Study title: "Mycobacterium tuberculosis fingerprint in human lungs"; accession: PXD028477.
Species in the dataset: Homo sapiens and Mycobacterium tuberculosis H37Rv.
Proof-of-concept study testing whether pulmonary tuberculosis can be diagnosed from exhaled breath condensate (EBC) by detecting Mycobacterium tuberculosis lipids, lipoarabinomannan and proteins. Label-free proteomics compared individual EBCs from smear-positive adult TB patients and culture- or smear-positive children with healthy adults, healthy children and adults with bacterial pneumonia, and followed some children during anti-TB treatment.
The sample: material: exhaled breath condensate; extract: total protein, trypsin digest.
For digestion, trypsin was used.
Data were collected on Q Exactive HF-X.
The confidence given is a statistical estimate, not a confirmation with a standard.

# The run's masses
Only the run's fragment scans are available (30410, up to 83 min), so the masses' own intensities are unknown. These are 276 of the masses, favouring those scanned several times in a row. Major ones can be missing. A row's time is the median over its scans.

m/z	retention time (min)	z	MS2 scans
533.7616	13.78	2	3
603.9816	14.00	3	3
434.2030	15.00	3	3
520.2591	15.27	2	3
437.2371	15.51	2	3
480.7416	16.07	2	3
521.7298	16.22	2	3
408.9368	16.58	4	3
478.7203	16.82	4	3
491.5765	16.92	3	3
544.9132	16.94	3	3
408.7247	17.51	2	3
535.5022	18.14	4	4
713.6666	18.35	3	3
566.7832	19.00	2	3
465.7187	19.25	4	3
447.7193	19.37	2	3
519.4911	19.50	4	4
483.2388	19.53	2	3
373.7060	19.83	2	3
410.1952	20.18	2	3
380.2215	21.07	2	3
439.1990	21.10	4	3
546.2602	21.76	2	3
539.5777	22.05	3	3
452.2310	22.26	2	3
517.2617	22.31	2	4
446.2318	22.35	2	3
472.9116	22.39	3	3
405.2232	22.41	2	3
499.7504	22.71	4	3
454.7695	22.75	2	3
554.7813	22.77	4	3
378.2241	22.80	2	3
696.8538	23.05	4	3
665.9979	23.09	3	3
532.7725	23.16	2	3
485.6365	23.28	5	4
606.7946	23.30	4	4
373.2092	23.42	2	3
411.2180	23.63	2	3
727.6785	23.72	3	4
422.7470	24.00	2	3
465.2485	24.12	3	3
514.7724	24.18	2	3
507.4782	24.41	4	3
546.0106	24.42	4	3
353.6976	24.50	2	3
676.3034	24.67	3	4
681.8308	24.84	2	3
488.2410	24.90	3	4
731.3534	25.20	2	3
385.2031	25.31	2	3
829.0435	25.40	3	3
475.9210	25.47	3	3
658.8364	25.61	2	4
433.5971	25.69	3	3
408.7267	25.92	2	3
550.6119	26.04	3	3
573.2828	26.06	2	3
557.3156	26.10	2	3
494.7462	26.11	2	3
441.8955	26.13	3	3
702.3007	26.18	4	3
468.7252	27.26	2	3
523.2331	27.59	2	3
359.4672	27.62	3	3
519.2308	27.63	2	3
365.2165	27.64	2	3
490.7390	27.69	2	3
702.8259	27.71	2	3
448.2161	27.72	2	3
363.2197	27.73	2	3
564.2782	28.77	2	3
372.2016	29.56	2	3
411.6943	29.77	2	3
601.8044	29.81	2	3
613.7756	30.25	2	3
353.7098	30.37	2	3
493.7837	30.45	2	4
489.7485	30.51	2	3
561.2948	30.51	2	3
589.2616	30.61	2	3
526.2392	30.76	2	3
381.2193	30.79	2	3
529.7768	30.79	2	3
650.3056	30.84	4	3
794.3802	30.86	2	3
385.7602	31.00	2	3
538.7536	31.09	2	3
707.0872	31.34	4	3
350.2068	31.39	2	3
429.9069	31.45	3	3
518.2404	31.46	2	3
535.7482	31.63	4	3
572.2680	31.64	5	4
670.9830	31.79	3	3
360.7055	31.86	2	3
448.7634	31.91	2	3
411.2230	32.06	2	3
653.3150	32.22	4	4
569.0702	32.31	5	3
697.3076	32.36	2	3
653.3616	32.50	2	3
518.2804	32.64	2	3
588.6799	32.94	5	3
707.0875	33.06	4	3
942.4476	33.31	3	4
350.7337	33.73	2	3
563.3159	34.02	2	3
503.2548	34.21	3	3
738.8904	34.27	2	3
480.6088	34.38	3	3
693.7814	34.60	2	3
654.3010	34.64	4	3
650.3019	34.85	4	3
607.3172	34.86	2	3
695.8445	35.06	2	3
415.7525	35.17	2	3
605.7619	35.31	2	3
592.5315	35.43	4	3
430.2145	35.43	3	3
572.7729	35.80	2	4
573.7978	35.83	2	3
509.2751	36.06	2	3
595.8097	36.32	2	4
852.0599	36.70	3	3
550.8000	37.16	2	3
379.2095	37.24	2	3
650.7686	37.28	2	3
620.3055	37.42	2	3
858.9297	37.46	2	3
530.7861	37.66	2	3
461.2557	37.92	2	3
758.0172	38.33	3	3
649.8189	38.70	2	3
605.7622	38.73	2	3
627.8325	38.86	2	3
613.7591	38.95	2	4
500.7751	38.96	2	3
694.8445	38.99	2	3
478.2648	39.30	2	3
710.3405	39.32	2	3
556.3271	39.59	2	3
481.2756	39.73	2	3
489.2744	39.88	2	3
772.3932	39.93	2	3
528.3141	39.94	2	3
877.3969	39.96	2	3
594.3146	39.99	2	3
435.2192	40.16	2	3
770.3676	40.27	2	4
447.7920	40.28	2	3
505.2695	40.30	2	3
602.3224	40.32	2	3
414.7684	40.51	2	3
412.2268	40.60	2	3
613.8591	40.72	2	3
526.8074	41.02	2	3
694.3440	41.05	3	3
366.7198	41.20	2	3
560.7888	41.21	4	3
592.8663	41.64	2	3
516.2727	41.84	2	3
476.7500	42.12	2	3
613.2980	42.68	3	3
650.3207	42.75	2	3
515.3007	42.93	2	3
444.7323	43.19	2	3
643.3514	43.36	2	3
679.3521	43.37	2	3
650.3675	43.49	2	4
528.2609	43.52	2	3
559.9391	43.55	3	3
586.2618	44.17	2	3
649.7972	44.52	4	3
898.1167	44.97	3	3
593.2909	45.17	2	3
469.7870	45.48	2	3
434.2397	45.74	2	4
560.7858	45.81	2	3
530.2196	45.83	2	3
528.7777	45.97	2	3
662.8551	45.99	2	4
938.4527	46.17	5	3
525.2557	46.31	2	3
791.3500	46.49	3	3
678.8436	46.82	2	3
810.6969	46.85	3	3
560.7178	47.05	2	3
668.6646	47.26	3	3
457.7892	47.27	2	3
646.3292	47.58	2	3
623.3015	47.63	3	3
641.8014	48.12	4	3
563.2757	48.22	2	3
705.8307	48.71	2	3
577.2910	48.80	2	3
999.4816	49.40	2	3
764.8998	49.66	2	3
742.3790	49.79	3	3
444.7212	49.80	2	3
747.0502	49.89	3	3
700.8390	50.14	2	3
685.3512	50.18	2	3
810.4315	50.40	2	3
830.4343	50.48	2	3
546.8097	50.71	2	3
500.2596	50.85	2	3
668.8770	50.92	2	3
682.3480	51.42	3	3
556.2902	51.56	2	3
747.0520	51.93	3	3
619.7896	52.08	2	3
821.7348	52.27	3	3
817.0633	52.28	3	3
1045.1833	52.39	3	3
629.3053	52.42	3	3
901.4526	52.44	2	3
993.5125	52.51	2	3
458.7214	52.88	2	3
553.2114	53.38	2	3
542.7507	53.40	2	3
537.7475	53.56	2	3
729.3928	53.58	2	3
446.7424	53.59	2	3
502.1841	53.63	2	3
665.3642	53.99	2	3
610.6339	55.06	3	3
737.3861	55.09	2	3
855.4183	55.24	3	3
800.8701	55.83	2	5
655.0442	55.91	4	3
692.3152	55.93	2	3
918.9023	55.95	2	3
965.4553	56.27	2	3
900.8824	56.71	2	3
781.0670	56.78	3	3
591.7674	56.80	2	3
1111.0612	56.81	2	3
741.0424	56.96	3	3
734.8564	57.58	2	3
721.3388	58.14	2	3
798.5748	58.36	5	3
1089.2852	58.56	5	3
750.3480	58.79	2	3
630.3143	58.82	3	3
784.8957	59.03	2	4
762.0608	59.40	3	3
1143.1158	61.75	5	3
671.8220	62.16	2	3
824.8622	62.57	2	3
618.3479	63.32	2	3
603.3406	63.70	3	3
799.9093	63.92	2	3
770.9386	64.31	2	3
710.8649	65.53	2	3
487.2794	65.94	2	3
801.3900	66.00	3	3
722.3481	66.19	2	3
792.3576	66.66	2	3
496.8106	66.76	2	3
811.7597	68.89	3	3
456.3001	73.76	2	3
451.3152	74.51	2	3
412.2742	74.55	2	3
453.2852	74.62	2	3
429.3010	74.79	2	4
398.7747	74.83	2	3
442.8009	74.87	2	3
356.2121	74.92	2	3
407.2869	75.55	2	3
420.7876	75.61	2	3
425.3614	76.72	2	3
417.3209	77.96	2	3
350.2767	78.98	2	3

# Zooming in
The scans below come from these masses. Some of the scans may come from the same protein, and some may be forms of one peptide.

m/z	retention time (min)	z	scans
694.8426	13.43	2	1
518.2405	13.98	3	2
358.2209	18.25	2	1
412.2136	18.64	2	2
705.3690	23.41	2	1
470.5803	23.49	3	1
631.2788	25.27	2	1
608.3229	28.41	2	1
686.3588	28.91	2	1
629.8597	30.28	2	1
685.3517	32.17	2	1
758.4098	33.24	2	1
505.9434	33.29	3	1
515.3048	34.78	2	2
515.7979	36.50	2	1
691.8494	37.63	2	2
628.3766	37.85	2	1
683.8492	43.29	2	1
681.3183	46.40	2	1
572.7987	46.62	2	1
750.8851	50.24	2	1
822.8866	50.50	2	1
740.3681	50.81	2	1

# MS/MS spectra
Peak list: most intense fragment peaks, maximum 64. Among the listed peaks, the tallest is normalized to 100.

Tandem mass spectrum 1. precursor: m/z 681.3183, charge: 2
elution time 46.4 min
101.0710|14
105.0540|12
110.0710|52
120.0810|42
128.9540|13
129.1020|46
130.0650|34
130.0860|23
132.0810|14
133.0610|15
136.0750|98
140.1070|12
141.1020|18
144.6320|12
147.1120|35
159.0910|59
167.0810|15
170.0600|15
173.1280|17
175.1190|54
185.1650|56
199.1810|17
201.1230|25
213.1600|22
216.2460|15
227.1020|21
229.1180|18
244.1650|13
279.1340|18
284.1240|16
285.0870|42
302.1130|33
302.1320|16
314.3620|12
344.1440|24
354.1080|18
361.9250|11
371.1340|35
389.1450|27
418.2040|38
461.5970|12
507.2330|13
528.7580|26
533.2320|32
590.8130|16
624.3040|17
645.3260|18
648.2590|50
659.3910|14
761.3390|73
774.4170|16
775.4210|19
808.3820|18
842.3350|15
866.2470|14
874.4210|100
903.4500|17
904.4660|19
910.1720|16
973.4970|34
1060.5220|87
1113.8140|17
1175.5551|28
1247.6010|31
Matches:
#1 WDSVLLDDQDR 0.99
Protein: dTDP-4-dehydrorhamnose 3,5-epimerase (rmlC, P9WH11)
Ions assigned: 175.12 y1 | 418.20 y3 | 533.23 y4 | 648.26 y5 | 761.34 y6 | 874.42 y7 | 973.50 y8 | 1060.52 y9 | 1175.56 y10 | 302.11 b2 | 389.15 b3 | 371.13 b3-H2O | 284.12 internal DSV-H2O | 302.13 internal DSV | 344.14 internal LDD | 101.07 immonium Q | 159.09 immonium W

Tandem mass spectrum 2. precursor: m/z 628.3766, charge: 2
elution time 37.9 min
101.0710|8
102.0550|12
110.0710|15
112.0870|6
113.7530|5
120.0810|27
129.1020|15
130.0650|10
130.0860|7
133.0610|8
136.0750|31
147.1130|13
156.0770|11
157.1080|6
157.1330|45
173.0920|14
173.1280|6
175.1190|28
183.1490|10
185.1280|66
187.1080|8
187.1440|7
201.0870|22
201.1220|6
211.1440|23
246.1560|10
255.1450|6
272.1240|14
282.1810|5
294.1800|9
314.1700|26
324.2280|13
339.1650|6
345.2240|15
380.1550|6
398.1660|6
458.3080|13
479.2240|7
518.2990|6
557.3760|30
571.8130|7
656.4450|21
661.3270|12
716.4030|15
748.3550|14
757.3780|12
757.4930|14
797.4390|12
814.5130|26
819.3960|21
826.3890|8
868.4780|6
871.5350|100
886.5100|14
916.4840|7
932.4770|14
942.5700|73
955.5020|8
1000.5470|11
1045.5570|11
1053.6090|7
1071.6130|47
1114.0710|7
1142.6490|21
Matches:
#1 IAEAGGTVVLVAR 0.90
Protein: Uncharacterized oxidoreductase Rv1543 (Rv1543, P9WGS1)
Ions assigned: 175.12 y1 | 246.16 y2 | 345.22 y3 | 458.31 y4 | 557.38 y5 | 656.45 y6 | 757.49 y7 | 814.51 y8 | 871.54 y9 | 942.57 y10 | 1071.61 y11 | 1142.65 y12 | 185.13 b2 | 314.17 b3 | 157.11 y1-H2O | 1053.61 y11-H2O | 157.13 a2 | 173.09 internal AE-CO | 173.13 internal TV-CO | 201.09 internal AE | 201.12 internal TV | 272.12 internal AEA | 102.06 immonium E | 112.09 immonium R-NH3

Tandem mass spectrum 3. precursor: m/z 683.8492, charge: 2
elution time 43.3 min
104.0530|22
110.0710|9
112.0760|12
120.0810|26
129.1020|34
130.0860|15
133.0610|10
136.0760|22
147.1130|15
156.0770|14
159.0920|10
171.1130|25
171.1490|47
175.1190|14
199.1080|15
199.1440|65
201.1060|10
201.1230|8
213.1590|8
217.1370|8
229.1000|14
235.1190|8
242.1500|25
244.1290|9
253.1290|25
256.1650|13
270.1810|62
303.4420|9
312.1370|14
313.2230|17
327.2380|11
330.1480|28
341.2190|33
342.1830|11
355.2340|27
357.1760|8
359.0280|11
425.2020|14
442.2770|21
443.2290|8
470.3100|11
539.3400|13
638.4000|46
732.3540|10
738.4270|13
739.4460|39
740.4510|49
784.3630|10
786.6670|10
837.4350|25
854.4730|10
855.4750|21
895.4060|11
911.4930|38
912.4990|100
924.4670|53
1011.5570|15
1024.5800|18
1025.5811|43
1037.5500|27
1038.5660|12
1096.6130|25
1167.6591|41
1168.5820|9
Matches:
#1 TPMISPTTIYDK 0.99
Protein: Uncharacterized oxidoreductase Rv1543 (Rv1543, P9WGS1)
Ions assigned: 147.11 y1 | 425.20 y3 | 837.44 y7 | 924.47 y8 | 1037.55 y9 | 1168.58 y10 | 199.11 b2 | 330.15 b3 | 443.23 b4 | 129.10 y1-H2O | 130.09 y1-NH3 | 244.13 y2-H2O | 312.14 b3-H2O | 171.11 a2 | 342.18 internal PMI | 104.05 immonium M | 136.08 immonium Y
Apparently also in the isolation window: VVAALGDTPVPVAR/2 at m/z 682.90, with 175.12 y1 | 199.14 b2 | 270.18 b3 | 341.22 b4 | 442.28 y4 | 638.40 y6 | 739.45 y7 | 854.47 y8 | 911.49 y9 | 1024.58 y10

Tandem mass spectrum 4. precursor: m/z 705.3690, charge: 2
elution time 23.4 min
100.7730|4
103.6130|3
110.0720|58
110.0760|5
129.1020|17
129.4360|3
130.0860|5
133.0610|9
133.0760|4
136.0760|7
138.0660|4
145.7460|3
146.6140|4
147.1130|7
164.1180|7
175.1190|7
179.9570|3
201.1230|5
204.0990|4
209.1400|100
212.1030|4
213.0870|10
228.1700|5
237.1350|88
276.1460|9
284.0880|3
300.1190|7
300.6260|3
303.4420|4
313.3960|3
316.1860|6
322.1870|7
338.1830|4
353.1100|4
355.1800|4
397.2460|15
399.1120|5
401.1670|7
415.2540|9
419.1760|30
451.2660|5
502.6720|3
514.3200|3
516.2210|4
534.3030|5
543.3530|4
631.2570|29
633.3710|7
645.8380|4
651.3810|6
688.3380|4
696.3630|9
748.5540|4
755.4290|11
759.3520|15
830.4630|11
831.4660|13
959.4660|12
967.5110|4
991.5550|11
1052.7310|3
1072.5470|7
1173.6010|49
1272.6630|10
Matches:
#1 HVTLTVKPDPDST 0.99
Protein: Probable serine protease HtrA1 (htrA1, O06291)
Ions assigned: 419.18 y4 | 631.26 y6 | 759.35 y7 | 959.47 y9 | 1072.55 y10 | 1173.60 y11 | 1272.66 y12 | 237.14 b2 | 338.18 b3 | 451.27 b4 | 651.38 b6 | 991.56 b9 | 645.84 b12^2 | 401.17 y4-H2O | 534.30 b5-H2O | 633.37 b6-H2O | 209.14 a2 | 696.36 parent-H2O^2 | 201.12 internal VT | 213.09 internal PD | 228.17 internal VK | 300.12 internal PDS | 316.19 internal TLT | 415.25 internal VTLT | 110.07 immonium H

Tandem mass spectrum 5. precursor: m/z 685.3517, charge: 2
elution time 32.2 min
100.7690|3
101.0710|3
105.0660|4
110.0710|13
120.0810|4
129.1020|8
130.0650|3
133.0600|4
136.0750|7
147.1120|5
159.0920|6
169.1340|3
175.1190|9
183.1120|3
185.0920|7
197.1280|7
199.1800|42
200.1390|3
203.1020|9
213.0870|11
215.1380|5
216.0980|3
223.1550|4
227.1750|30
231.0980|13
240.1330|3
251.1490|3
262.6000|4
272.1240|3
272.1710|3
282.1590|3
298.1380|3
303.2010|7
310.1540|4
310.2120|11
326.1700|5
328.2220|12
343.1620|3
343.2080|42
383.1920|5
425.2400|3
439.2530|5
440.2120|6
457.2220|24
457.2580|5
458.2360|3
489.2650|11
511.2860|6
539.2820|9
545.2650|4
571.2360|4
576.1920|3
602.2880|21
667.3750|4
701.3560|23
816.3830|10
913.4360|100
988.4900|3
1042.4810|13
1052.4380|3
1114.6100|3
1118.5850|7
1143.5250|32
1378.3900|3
Matches:
#1 LLTEPDVGSDPAR 0.99
Protein: Probable acyl-CoA dehydrogenase FadE10 (fadE10, P9WQF7)
Ions assigned: 175.12 y1 | 343.21 y3 | 458.24 y4 | 545.27 y5 | 602.29 y6 | 701.36 y7 | 816.38 y8 | 913.44 y9 | 457.22 y9^2 | 1042.48 y10 | 1143.53 y11 | 227.18 b2 | 328.22 b3 | 310.21 b3-H2O | 439.25 b4-H2O | 199.18 a2 | 185.09 internal PD-CO | 197.13 internal LT-H2O | 203.10 internal TE-CO | 213.09 internal PD | 215.14 internal LT | 231.10 internal TE | 272.12 internal DVG | 571.24 internal PDVGSD

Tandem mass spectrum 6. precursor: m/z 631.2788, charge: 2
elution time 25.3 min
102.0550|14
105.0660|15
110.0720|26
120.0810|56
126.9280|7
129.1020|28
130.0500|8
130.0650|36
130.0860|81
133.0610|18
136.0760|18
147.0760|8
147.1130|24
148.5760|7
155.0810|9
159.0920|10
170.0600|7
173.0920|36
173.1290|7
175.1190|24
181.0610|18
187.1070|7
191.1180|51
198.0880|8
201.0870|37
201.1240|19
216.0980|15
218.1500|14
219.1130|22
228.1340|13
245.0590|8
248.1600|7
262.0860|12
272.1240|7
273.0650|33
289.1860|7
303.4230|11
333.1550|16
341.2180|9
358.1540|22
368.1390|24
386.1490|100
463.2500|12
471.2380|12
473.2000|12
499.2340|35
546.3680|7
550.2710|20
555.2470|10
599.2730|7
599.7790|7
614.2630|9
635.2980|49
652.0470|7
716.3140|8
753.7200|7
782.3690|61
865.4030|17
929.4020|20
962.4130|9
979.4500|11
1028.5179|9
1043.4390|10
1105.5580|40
Matches:
#1 AFNM[Oxidation]FGDSSAAK 0.99
Protein: Uncharacterized oxidoreductase Rv1543 (Rv1543, P9WGS1)
Ions assigned: 147.11 y1 | 218.15 y2 | 289.19 y3 | 463.25 y5 | 635.30 y7 | 782.37 y8 | 929.40 y9 | 1043.44 y10 | 219.11 b2 | 333.16 b3 | 129.10 y1-H2O | 130.09 y1-NH3 | 201.12 y2-NH3 | 865.40 y9-CH4SO | 979.45 y10-CH4SO | 191.12 a2 | 120.08 immonium F

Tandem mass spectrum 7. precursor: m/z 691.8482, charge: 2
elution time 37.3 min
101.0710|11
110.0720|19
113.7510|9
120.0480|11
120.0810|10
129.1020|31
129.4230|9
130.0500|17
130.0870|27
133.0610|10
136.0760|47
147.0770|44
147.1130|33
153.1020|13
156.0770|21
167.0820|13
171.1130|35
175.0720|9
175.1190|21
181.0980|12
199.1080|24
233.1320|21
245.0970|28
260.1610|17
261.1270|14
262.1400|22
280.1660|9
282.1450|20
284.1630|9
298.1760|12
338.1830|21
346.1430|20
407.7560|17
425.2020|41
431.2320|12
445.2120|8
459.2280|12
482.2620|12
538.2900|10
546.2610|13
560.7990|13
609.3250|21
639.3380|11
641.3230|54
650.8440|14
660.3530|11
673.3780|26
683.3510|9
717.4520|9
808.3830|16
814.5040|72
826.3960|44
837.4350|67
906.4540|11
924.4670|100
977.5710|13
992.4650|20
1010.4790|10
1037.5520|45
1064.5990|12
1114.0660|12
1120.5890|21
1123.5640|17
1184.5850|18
Against scan 3, the neutral mass is about 16.00 Da heavier. Shared peaks include that scan's b2, y1, y3, y7, y8 and y9. Shifted by that mass: that scan's b3 to 346.14, b4 to 459.23, y10 to 1184.59.
Matches:
#1 TPM[Oxidation]ISPTTIYDK 0.99
Protein: Uncharacterized oxidoreductase Rv1543 (Rv1543, P9WGS1)
Ions assigned: 147.11 y1 | 262.14 y2 | 425.20 y3 | 538.29 y4 | 639.34 y5 | 837.44 y7 | 924.47 y8 | 1037.55 y9 | 1184.59 y10 | 641.32 y11^2 | 199.11 b2 | 346.14 b3 | 459.23 b4 | 546.26 b5 | 129.10 y1-H2O | 130.09 y1-NH3 | 906.45 y8-H2O | 1120.59 y10-CH4SO | 609.33 y11-CH4SO^2 | 181.10 b2-H2O | 282.15 b3-CH4SO | 482.26 b5-CH4SO | 171.11 a2 | 431.23 a4 | 233.13 internal M[Oxidation]I-CO | 245.10 internal PM[Oxidation] | 261.13 internal M[Oxidation]I | 280.17 internal ISP-H2O | 298.18 internal ISP | 445.21 internal PM[Oxidation]IS | 136.08 immonium Y

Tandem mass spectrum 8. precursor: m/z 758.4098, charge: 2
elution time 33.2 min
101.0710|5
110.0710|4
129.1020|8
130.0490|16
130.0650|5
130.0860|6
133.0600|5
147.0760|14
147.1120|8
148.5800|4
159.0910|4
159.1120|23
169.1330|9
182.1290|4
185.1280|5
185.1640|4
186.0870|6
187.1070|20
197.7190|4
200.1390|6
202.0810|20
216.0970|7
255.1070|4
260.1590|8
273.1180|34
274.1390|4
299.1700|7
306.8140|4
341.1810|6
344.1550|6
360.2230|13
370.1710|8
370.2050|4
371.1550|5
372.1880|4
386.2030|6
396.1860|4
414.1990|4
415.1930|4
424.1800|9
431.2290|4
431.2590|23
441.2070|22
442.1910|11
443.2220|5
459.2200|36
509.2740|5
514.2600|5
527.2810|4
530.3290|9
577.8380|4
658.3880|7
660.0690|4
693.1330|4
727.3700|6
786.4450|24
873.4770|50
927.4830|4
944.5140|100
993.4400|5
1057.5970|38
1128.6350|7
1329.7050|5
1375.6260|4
Matches:
#1 SVSNAIASGAQVANVK 0.99
Protein: Probable serine protease HtrA1 (htrA1, O06291)
Ions assigned: 147.11 y1 | 360.22 y3 | 431.26 y4 | 530.33 y5 | 658.39 y6 | 786.45 y8 | 873.48 y9 | 944.51 y10 | 1057.60 y11 | 1128.64 y12 | 1329.71 y14 | 187.11 b2 | 274.14 b3 | 459.22 b5 | 129.10 y1-H2O | 130.09 y1-NH3 | 927.48 y10-NH3 | 370.17 b4-H2O | 371.16 b4-NH3 | 441.21 b5-H2O | 442.19 b5-NH3 | 159.11 a2 | 185.13 internal AI | 186.09 internal NA | 202.08 internal SN | 216.10 internal ASG | 255.11 internal SNA-H2O | 273.12 internal SNA | 299.17 internal NAI | 344.16 internal SGAQ | 370.21 internal NAIA | 372.19 internal VSNA | 386.20 internal SNAI | 101.07 immonium Q

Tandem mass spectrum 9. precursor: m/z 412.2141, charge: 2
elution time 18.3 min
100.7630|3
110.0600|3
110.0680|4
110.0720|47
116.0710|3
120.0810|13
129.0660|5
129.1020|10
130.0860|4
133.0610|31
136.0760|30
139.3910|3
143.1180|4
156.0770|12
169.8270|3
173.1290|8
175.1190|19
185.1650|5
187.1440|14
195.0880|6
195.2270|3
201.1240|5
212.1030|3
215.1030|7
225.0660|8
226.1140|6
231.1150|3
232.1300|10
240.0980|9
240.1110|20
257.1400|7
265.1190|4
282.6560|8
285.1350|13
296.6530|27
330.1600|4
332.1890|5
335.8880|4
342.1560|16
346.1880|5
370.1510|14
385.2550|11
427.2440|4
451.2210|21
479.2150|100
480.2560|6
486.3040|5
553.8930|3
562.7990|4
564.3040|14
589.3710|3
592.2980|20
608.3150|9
Matches:
#1 HFGHIVN 0.85
Protein: Uncharacterized oxidoreductase Rv1543 (Rv1543, P9WGS1)
Ions assigned: 133.06 y1 | 232.13 y2 | 285.14 b2 | 342.16 b3 | 479.22 b4 | 240.11 b4^2 | 592.30 b5 | 296.65 b5^2 | 346.19 b6^2 | 215.10 y2-NH3 | 257.14 a2 | 451.22 a4 | 564.30 a5 | 195.09 internal GH | 110.07 immonium H | 120.08 immonium F

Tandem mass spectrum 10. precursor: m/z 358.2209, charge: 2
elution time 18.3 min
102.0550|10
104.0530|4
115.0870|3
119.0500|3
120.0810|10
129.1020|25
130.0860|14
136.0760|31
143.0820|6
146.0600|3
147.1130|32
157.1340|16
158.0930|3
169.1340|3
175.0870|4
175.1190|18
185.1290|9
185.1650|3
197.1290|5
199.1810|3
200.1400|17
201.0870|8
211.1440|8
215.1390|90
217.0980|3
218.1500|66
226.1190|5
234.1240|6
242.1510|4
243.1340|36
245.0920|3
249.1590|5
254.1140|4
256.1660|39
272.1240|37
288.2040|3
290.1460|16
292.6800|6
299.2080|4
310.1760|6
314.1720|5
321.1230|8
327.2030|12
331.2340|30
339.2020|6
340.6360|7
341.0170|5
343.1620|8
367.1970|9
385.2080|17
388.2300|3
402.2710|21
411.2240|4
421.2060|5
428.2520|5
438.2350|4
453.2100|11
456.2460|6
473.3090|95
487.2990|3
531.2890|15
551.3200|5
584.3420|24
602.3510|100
Matches:
#1 IEAALAK 0.99
Protein: Probable acyl-CoA dehydrogenase FadE10 (fadE10, P9WQF7) (or a close relative)
Ions assigned: 147.11 y1 | 218.15 y2 | 331.23 y3 | 402.27 y4 | 473.31 y5 | 602.35 y6 | 243.13 b2 | 314.17 b3 | 385.21 b4 | 129.10 y1-H2O | 130.09 y1-NH3 | 200.14 y2-H2O | 584.34 y6-H2O | 367.20 b4-H2O | 551.32 b6-H2O | 215.14 a2 | 115.09 internal AA-CO | 143.08 internal AA | 157.13 internal AL-CO | 185.13 internal AL | 201.09 internal EA | 254.11 internal EAA-H2O | 256.17 internal AAL | 272.12 internal EAA | 327.20 internal AALA | 102.06 immonium E

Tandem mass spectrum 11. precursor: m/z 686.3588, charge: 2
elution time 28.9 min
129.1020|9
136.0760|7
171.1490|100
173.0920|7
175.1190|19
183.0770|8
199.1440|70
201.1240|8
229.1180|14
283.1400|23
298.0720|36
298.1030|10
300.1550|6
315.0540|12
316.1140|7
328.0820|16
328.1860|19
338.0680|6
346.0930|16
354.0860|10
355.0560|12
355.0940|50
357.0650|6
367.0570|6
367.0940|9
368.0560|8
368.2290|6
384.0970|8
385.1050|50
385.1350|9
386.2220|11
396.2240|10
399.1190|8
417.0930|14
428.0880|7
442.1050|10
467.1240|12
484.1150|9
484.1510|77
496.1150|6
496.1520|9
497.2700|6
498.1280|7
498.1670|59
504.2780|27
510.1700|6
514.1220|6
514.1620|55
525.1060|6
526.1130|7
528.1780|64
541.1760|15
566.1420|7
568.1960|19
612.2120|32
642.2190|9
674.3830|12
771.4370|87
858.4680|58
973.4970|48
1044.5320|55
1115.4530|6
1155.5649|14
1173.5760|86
Matches:
#1 VVEADSPGITVER 0.99
Protein: Probable acyl-CoA dehydrogenase FadE10 (fadE10, P9WQF7)
Ions assigned: 175.12 y1 | 504.28 y4 | 674.38 y6 | 771.44 y7 | 386.22 y7^2 | 858.47 y8 | 973.50 y9 | 1044.53 y10 | 1173.58 y11 | 199.14 b2 | 328.19 b3 | 1155.56 y11-H2O | 171.15 a2 | 201.12 internal TV | 229.12 internal VE | 298.10 internal EAD-H2O | 300.16 internal VEA | 316.11 internal EAD

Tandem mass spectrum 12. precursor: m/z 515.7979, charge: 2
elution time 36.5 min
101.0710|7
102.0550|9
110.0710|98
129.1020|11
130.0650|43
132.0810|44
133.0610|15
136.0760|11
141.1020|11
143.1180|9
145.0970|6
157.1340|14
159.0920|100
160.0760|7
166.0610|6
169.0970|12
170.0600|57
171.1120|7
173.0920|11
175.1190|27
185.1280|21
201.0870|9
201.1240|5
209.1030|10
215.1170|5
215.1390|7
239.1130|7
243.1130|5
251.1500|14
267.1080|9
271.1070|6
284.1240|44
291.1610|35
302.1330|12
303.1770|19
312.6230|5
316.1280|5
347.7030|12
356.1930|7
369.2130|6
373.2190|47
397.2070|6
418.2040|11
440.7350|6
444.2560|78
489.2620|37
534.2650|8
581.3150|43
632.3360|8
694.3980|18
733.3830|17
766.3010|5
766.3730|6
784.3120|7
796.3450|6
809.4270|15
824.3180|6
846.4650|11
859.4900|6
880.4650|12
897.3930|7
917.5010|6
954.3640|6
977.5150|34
Matches:
#1 IALTTLN[Deamidated]AGR 0.90
Protein: Probable acyl-CoA dehydrogenase FadE10 (fadE10, P9WQF7)
Ions assigned: 175.12 y1 | 303.18 y3 | 418.20 y4 | 632.34 y6 | 733.38 y7 | 846.47 y8 | 917.50 y9 | 185.13 b2 | 157.13 a2

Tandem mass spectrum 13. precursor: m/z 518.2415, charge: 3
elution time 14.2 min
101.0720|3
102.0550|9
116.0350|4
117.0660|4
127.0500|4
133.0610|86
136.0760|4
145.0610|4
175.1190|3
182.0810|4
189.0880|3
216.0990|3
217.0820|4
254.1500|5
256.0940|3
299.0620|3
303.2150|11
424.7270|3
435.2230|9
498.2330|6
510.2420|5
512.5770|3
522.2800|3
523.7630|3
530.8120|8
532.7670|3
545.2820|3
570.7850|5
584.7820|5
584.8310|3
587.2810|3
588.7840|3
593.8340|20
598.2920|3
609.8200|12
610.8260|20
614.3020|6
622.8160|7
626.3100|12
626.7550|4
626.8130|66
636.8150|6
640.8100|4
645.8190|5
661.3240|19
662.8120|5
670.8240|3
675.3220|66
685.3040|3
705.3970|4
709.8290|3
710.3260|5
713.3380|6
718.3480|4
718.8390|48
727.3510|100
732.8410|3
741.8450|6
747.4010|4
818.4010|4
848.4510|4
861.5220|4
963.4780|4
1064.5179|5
Matches:
#1 GSESQTDTSELDKR 0.90
Protein: Uncharacterized oxidoreductase Rv1543 (Rv1543, P9WGS1)
Ions assigned: 175.12 y1 | 303.22 y2 | 747.40 y6 | 848.45 y7 | 424.73 y7^2 | 963.48 y8 | 1064.52 y9 | 532.77 y9^2 | 145.06 b2 | 523.76 y9-H2O^2 | 127.05 b2-H2O | 256.09 b3-H2O | 117.07 a2 | 101.07 immonium Q | 102.06 immonium E

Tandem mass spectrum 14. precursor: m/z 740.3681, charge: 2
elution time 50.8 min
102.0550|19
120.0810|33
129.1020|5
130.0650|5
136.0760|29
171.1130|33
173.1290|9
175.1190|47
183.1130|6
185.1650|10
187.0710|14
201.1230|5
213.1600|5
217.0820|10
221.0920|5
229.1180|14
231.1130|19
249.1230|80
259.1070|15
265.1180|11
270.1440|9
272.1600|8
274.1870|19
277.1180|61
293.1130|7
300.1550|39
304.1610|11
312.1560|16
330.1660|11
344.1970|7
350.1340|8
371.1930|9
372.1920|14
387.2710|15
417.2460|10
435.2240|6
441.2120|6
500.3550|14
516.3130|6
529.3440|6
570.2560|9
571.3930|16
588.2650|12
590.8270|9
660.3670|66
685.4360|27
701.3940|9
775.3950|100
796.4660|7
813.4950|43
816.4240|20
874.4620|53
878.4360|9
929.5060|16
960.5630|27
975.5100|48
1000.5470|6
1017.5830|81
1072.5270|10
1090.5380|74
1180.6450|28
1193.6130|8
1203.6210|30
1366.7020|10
Matches:
#1 EFLDTVDGSVIER 0.99
Protein: Probable acyl-CoA dehydrogenase FadE10 (fadE10, P9WQF7)
Ions assigned: 175.12 y1 | 304.16 y2 | 417.25 y3 | 516.31 y4 | 660.37 y6 | 775.40 y7 | 874.46 y8 | 975.51 y9 | 1090.54 y10 | 1203.62 y11 | 277.12 b2 | 1072.53 y10-H2O | 259.11 b2-H2O | 372.19 b3-H2O | 588.27 b5-H2O | 102.06 a1 | 249.12 a2 | 173.13 internal TV-CO | 183.11 internal TV-H2O | 185.17 internal VI-CO | 201.12 internal TV | 213.16 internal VI | 217.08 internal DT | 229.12 internal LD | 312.16 internal LDT-H2O | 330.17 internal LDT | 120.08 immonium F
Apparently also in the isolation window: LGEYGFQNALIVR/2 at m/z 740.40, with 171.11 b2 | 274.19 y2 | 300.16 b3 | 387.27 y3 | 500.36 y4 | 571.39 y5 | 685.44 y6 | 813.50 y7 | 960.56 y8 | 1017.58 y9 | 1180.65 y10 | 1366.70 y12

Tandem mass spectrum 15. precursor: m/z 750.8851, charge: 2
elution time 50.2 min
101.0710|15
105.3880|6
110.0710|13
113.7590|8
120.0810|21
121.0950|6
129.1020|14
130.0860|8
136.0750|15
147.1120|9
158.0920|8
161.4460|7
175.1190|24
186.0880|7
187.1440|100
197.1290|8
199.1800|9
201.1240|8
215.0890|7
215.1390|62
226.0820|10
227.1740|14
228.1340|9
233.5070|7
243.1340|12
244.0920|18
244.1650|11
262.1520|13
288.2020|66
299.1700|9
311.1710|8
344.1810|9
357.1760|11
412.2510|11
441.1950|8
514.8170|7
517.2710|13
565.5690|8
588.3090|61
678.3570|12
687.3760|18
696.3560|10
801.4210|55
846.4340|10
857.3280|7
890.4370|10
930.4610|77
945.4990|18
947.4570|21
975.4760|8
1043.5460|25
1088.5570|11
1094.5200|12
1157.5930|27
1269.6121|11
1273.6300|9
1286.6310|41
Matches:
#1 TLENLENVANDIR 0.99
Protein: Uncharacterized oxidoreductase Rv1543 (Rv1543, P9WGS1)
Ions assigned: 175.12 y1 | 288.20 y2 | 517.27 y4 | 588.31 y5 | 687.38 y6 | 801.42 y7 | 930.46 y8 | 1043.55 y9 | 1157.59 y10 | 1286.63 y11 | 215.14 b2 | 344.18 b3 | 158.09 y1-NH3 | 1269.61 y11-NH3 | 197.13 b2-H2O | 441.20 b4-NH3 | 187.14 a2 | 186.09 internal AN | 226.08 internal EN-H2O | 228.13 internal NL | 243.13 internal LE | 244.09 internal EN | 357.18 internal LEN
Apparently also in the isolation window: GGQYFGPDGFGEIR/2 at m/z 750.35, with 678.36 y6 | 890.44 y8 | 947.46 y9 | 1094.52 y10

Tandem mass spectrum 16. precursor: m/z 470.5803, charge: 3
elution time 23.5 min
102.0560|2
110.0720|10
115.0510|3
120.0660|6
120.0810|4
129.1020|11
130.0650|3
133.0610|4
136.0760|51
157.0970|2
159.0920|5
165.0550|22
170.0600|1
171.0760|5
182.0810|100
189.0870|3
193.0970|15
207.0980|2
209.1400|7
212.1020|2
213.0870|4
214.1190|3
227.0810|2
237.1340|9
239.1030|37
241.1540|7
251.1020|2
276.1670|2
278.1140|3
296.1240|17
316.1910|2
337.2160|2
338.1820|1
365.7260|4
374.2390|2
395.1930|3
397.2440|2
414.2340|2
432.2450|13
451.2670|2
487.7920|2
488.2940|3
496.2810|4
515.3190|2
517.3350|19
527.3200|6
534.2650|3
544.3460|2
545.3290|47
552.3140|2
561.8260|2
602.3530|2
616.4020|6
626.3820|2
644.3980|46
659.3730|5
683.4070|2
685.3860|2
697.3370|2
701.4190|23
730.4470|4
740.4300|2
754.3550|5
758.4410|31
Same neutral mass as scan 4, at another charge and at about the same time. Shared peaks include scan 4's b2, b3 and b4.
Matches:
#1 HVTLTVKPDPDST 0.90
Protein: Probable serine protease HtrA1 (htrA1, O06291)
Ions assigned: 120.07 y1 | 207.10 y2 | 237.13 b2 | 338.18 b3 | 451.27 b4 | 552.31 b5 | 496.28 b9^2 | 102.06 y1-H2O | 189.09 y2-H2O | 209.14 a2 | 110.07 immonium H

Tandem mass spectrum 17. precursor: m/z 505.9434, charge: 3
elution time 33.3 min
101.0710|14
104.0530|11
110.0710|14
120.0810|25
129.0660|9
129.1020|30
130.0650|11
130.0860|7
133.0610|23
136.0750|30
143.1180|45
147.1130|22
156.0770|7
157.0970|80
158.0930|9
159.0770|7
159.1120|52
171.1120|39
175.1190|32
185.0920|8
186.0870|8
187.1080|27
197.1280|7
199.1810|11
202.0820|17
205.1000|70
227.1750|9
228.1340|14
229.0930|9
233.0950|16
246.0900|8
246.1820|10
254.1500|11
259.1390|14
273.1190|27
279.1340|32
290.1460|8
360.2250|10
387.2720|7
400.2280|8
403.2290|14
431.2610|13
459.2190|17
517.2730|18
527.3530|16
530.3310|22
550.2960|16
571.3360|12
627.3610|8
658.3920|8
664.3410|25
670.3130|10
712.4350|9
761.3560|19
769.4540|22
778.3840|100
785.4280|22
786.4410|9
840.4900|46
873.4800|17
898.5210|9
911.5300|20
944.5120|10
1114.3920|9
Same neutral mass as scan 8, in a different charge state and at about the same time. The peaks in common include that scan's y1, y3, y4, y5, y6, y8, y9 and y10.
Matches:
#1 SVSNAIASGAQVANVK 0.99
Protein: Probable serine protease HtrA1 (htrA1, O06291)
Ions assigned: 147.11 y1 | 246.18 y2 | 360.23 y3 | 431.26 y4 | 530.33 y5 | 658.39 y6 | 786.44 y8 | 873.48 y9 | 944.51 y10 | 187.11 b2 | 459.22 b5 | 129.10 y1-H2O | 130.09 y1-NH3 | 159.11 a2 | 101.07 immonium Q

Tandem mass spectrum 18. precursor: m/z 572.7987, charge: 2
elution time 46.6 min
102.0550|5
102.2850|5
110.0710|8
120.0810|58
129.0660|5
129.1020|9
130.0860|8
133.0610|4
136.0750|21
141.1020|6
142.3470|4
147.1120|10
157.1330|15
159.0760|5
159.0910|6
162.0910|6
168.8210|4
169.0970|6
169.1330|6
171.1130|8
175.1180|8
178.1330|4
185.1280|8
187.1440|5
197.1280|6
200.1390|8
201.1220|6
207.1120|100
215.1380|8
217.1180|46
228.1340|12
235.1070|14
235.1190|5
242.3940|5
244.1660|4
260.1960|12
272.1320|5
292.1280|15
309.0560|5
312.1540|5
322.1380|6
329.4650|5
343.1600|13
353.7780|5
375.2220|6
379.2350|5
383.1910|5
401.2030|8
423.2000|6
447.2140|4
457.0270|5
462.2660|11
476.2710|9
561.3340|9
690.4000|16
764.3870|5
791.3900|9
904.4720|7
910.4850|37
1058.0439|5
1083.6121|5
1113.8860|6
Matches:
#1 SFGYTLTDIK 0.99
Protein: SRPBCC family protein (Rv1060, O53408)
Ions assigned: 147.11 y1 | 260.20 y2 | 375.22 y3 | 476.27 y4 | 690.40 y6 | 910.49 y8 | 235.11 b2 | 292.13 b3 | 129.10 y1-H2O | 130.09 y1-NH3 | 207.11 a2 | 187.14 internal TL-CO | 197.13 internal TL-H2O | 215.14 internal TL | 322.14 internal GYT | 120.08 immonium F | 136.08 immonium Y
Apparently also in the isolation window: HPDSDIFLDDVTVSR/3 at m/z 572.61, with 175.12 y1 | 235.12 b2 | 462.27 y4 | 561.33 y5 | 791.39 y7 | 904.47 y8

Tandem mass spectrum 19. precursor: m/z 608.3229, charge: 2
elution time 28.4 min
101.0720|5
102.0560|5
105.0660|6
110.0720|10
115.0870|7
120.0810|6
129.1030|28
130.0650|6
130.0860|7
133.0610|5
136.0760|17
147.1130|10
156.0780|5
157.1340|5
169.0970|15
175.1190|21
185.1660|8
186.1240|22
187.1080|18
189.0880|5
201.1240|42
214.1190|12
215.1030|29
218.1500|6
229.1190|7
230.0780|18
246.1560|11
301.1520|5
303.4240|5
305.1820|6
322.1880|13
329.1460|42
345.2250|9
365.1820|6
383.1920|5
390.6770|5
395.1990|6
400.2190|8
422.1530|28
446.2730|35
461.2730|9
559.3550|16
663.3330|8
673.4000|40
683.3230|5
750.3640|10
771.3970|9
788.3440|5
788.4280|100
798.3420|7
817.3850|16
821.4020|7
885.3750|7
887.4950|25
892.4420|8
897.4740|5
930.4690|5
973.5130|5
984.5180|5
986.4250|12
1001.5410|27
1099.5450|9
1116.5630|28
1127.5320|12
Matches:
#1 VDNVDNLTVAR 0.99
Protein: Probable serine protease HtrA1 (htrA1, O06291)
Ions assigned: 175.12 y1 | 246.16 y2 | 345.23 y3 | 446.27 y4 | 559.36 y5 | 673.40 y6 | 788.43 y7 | 887.50 y8 | 1001.54 y9 | 1116.56 y10 | 215.10 b2 | 329.15 b3 | 771.40 y7-NH3 | 984.52 y9-NH3 | 1099.55 y10-NH3 | 187.11 a2 | 301.15 a3 | 186.12 internal NV-CO | 201.12 internal TV | 214.12 internal NV | 230.08 internal DN

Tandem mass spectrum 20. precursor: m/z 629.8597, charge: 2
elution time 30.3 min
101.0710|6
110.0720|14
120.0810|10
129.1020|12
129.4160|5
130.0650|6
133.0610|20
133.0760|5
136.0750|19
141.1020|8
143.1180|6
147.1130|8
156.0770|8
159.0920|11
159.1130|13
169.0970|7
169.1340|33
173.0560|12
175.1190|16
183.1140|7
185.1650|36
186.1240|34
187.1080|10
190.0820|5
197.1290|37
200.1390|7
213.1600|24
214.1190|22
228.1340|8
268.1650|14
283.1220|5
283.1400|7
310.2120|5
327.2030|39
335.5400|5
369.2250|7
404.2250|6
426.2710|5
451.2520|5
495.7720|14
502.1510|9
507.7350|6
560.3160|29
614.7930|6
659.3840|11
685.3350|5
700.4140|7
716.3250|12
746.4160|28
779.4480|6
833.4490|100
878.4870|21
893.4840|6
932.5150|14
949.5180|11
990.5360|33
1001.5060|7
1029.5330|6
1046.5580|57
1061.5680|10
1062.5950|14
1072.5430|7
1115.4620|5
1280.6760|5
Matches:
#1 IVNVSSVGVQTR 0.99
Protein: Uncharacterized oxidoreductase Rv1543 (Rv1543, P9WGS1)
Ions assigned: 175.12 y1 | 404.23 y3 | 560.32 y5 | 659.38 y6 | 746.42 y7 | 833.45 y8 | 932.52 y9 | 1046.56 y10 | 213.16 b2 | 327.20 b3 | 426.27 b4 | 1029.53 y10-NH3 | 185.17 a2 | 101.07 immonium Q

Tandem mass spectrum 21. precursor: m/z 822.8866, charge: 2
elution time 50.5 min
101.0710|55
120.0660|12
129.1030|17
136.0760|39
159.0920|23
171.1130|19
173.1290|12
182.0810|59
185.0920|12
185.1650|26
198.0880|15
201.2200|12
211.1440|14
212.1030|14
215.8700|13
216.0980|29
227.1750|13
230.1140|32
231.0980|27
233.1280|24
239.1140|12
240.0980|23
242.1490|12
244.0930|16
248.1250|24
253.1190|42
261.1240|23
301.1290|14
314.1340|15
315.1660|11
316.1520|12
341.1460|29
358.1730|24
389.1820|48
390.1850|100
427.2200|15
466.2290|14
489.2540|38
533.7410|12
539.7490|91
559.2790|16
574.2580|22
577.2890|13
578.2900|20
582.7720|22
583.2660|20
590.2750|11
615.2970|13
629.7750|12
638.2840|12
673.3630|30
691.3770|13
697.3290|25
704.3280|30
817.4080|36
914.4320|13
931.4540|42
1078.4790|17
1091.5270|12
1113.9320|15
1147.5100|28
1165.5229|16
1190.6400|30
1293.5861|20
Matches:
#1 IPSEYGGLNM[Oxidation]SQVAY 0.98
Protein: Probable acyl-CoA dehydrogenase FadE10 (fadE10, P9WQF7)
Ions assigned: 182.08 y1 | 253.12 y2 | 211.14 b2 | 427.22 b4 | 590.28 b5 | 704.33 b7 | 817.41 b8 | 931.45 b9 | 1078.48 b10 | 1165.52 b11 | 1293.59 b12 | 914.43 b9-NH3 | 1147.51 b11-H2O | 314.13 internal PSE | 315.17 internal SQV | 101.07 immonium Q | 136.08 immonium Y

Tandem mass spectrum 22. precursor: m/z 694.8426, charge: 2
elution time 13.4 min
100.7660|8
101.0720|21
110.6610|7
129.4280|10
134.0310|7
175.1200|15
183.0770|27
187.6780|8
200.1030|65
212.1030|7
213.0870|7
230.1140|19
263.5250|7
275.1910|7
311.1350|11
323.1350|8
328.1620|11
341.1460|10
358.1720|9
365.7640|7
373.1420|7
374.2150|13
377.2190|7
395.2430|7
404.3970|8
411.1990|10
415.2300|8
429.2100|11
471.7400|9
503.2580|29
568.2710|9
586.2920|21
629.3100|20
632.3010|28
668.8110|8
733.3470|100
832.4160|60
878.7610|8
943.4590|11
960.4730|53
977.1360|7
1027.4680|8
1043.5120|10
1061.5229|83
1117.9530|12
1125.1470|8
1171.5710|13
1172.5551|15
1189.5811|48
Matches:
#1 AQQTQVTEEQAR 0.99
Protein: Probable acyl-CoA dehydrogenase FadE10 (fadE10, P9WQF7)
Ions assigned: 175.12 y1 | 374.22 y3 | 503.26 y4 | 632.30 y5 | 733.35 y6 | 832.42 y7 | 960.47 y8 | 1061.52 y9 | 1189.58 y10 | 200.10 b2 | 328.16 b3 | 429.21 b4 | 358.17 y6-H2O^2 | 471.74 y8-H2O^2 | 1043.51 y9-H2O | 1171.57 y10-H2O | 1172.56 y10-NH3 | 586.29 y10-H2O^2 | 183.08 b2-NH3 | 311.14 b3-NH3 | 411.20 b4-H2O | 212.10 internal QT-H2O | 230.11 internal QT | 101.07 immonium Q

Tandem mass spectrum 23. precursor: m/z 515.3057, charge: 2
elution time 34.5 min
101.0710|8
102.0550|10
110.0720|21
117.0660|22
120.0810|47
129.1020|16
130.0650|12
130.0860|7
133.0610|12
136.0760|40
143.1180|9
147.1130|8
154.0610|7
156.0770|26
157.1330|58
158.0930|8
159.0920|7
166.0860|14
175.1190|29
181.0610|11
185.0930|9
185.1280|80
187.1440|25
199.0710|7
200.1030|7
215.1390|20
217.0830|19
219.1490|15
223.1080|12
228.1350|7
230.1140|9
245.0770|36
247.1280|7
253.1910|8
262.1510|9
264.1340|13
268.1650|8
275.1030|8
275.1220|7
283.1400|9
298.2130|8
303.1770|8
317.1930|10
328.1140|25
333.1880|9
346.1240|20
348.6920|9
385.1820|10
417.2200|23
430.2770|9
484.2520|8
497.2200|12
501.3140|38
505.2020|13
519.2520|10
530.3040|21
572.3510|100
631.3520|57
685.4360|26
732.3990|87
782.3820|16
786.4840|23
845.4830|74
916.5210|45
Compared with scan 12, the neutral mass is about 0.98 Da lighter. Shared peaks include scan 12's b2, y1 and y3. Moved by the same mass: scan 12's y4 to 417.22, y6 to 631.35, y7 to 732.40, y8 to 845.48, y9 to 916.52.
Matches:
#1 IALTTLNAGR 0.99
Protein: Probable acyl-CoA dehydrogenase FadE10 (fadE10, P9WQF7)
Ions assigned: 175.12 y1 | 303.18 y3 | 417.22 y4 | 530.30 y5 | 631.35 y6 | 732.40 y7 | 845.48 y8 | 916.52 y9 | 185.13 b2 | 298.21 b3 | 158.09 y1-NH3 | 157.13 a2
Apparently also in the isolation window: DETIAAIAAR/2 at m/z 515.78, with 245.08 b2 | 317.19 y3 | 346.12 b3 | 430.28 y4 | 501.31 y5 | 572.35 y6 | 685.44 y7 | 786.48 y8

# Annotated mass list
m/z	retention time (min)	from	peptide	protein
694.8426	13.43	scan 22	AQQTQVTEEQAR	fadE10
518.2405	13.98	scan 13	GSESQTDTSELDKR	Rv1543
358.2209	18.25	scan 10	IEAALAK	fadE10 (or a close relative)
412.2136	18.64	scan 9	HFGHIVN	Rv1543
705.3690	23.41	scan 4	HVTLTVKPDPDST	htrA1
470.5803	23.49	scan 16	HVTLTVKPDPDST	htrA1
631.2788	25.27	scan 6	AFNM[Oxidation]FGDSSAAK	Rv1543
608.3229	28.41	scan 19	VDNVDNLTVAR	htrA1
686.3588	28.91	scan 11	VVEADSPGITVER	fadE10
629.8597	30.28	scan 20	IVNVSSVGVQTR	Rv1543
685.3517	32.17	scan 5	LLTEPDVGSDPAR	fadE10
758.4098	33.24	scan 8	SVSNAIASGAQVANVK	htrA1
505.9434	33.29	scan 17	SVSNAIASGAQVANVK	htrA1
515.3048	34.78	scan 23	IALTTLNAGR	fadE10
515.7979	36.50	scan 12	IALTTLN[Deamidated]AGR	fadE10
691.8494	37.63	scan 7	TPM[Oxidation]ISPTTIYDK	Rv1543
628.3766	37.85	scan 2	IAEAGGTVVLVAR	Rv1543
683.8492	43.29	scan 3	TPMISPTTIYDK	Rv1543
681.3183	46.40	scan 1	WDSVLLDDQDR	rmlC
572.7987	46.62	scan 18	SFGYTLTDIK	SRPBCC family protein (O53408)
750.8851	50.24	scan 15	TLENLENVANDIR	Rv1543
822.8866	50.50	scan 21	IPSEYGGLNM[Oxidation]SQVAY	fadE10
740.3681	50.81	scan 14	EFLDTVDGSVIER	fadE10

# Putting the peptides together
- Scans 2, 3, 6, 7, 9, 13, 15 and 20: 7 peptides of Uncharacterized oxidoreductase Rv1543 (Rv1543, P9WGS1). These scans cover residues 73-98, 185-200, 242-253 and 303-328 of its 341 residues.
- Scans 4, 8, 16, 17 and 19: 3 peptides of Probable serine protease HtrA1 (htrA1, O06291). These scans cover residues 312-322, 448-463 and 516-528 of its 528 residues.
- Scans 5, 10, 11, 12, 14, 21, 22 and 23: 7 peptides of Probable acyl-CoA dehydrogenase FadE10 (fadE10, P9WQF7). These scans cover residues 2-13, 66-78, 100-114, 169-181, 233-245, 282-291 and 363-369 of its 650 residues. 1 of the peptides could also come from a close relative.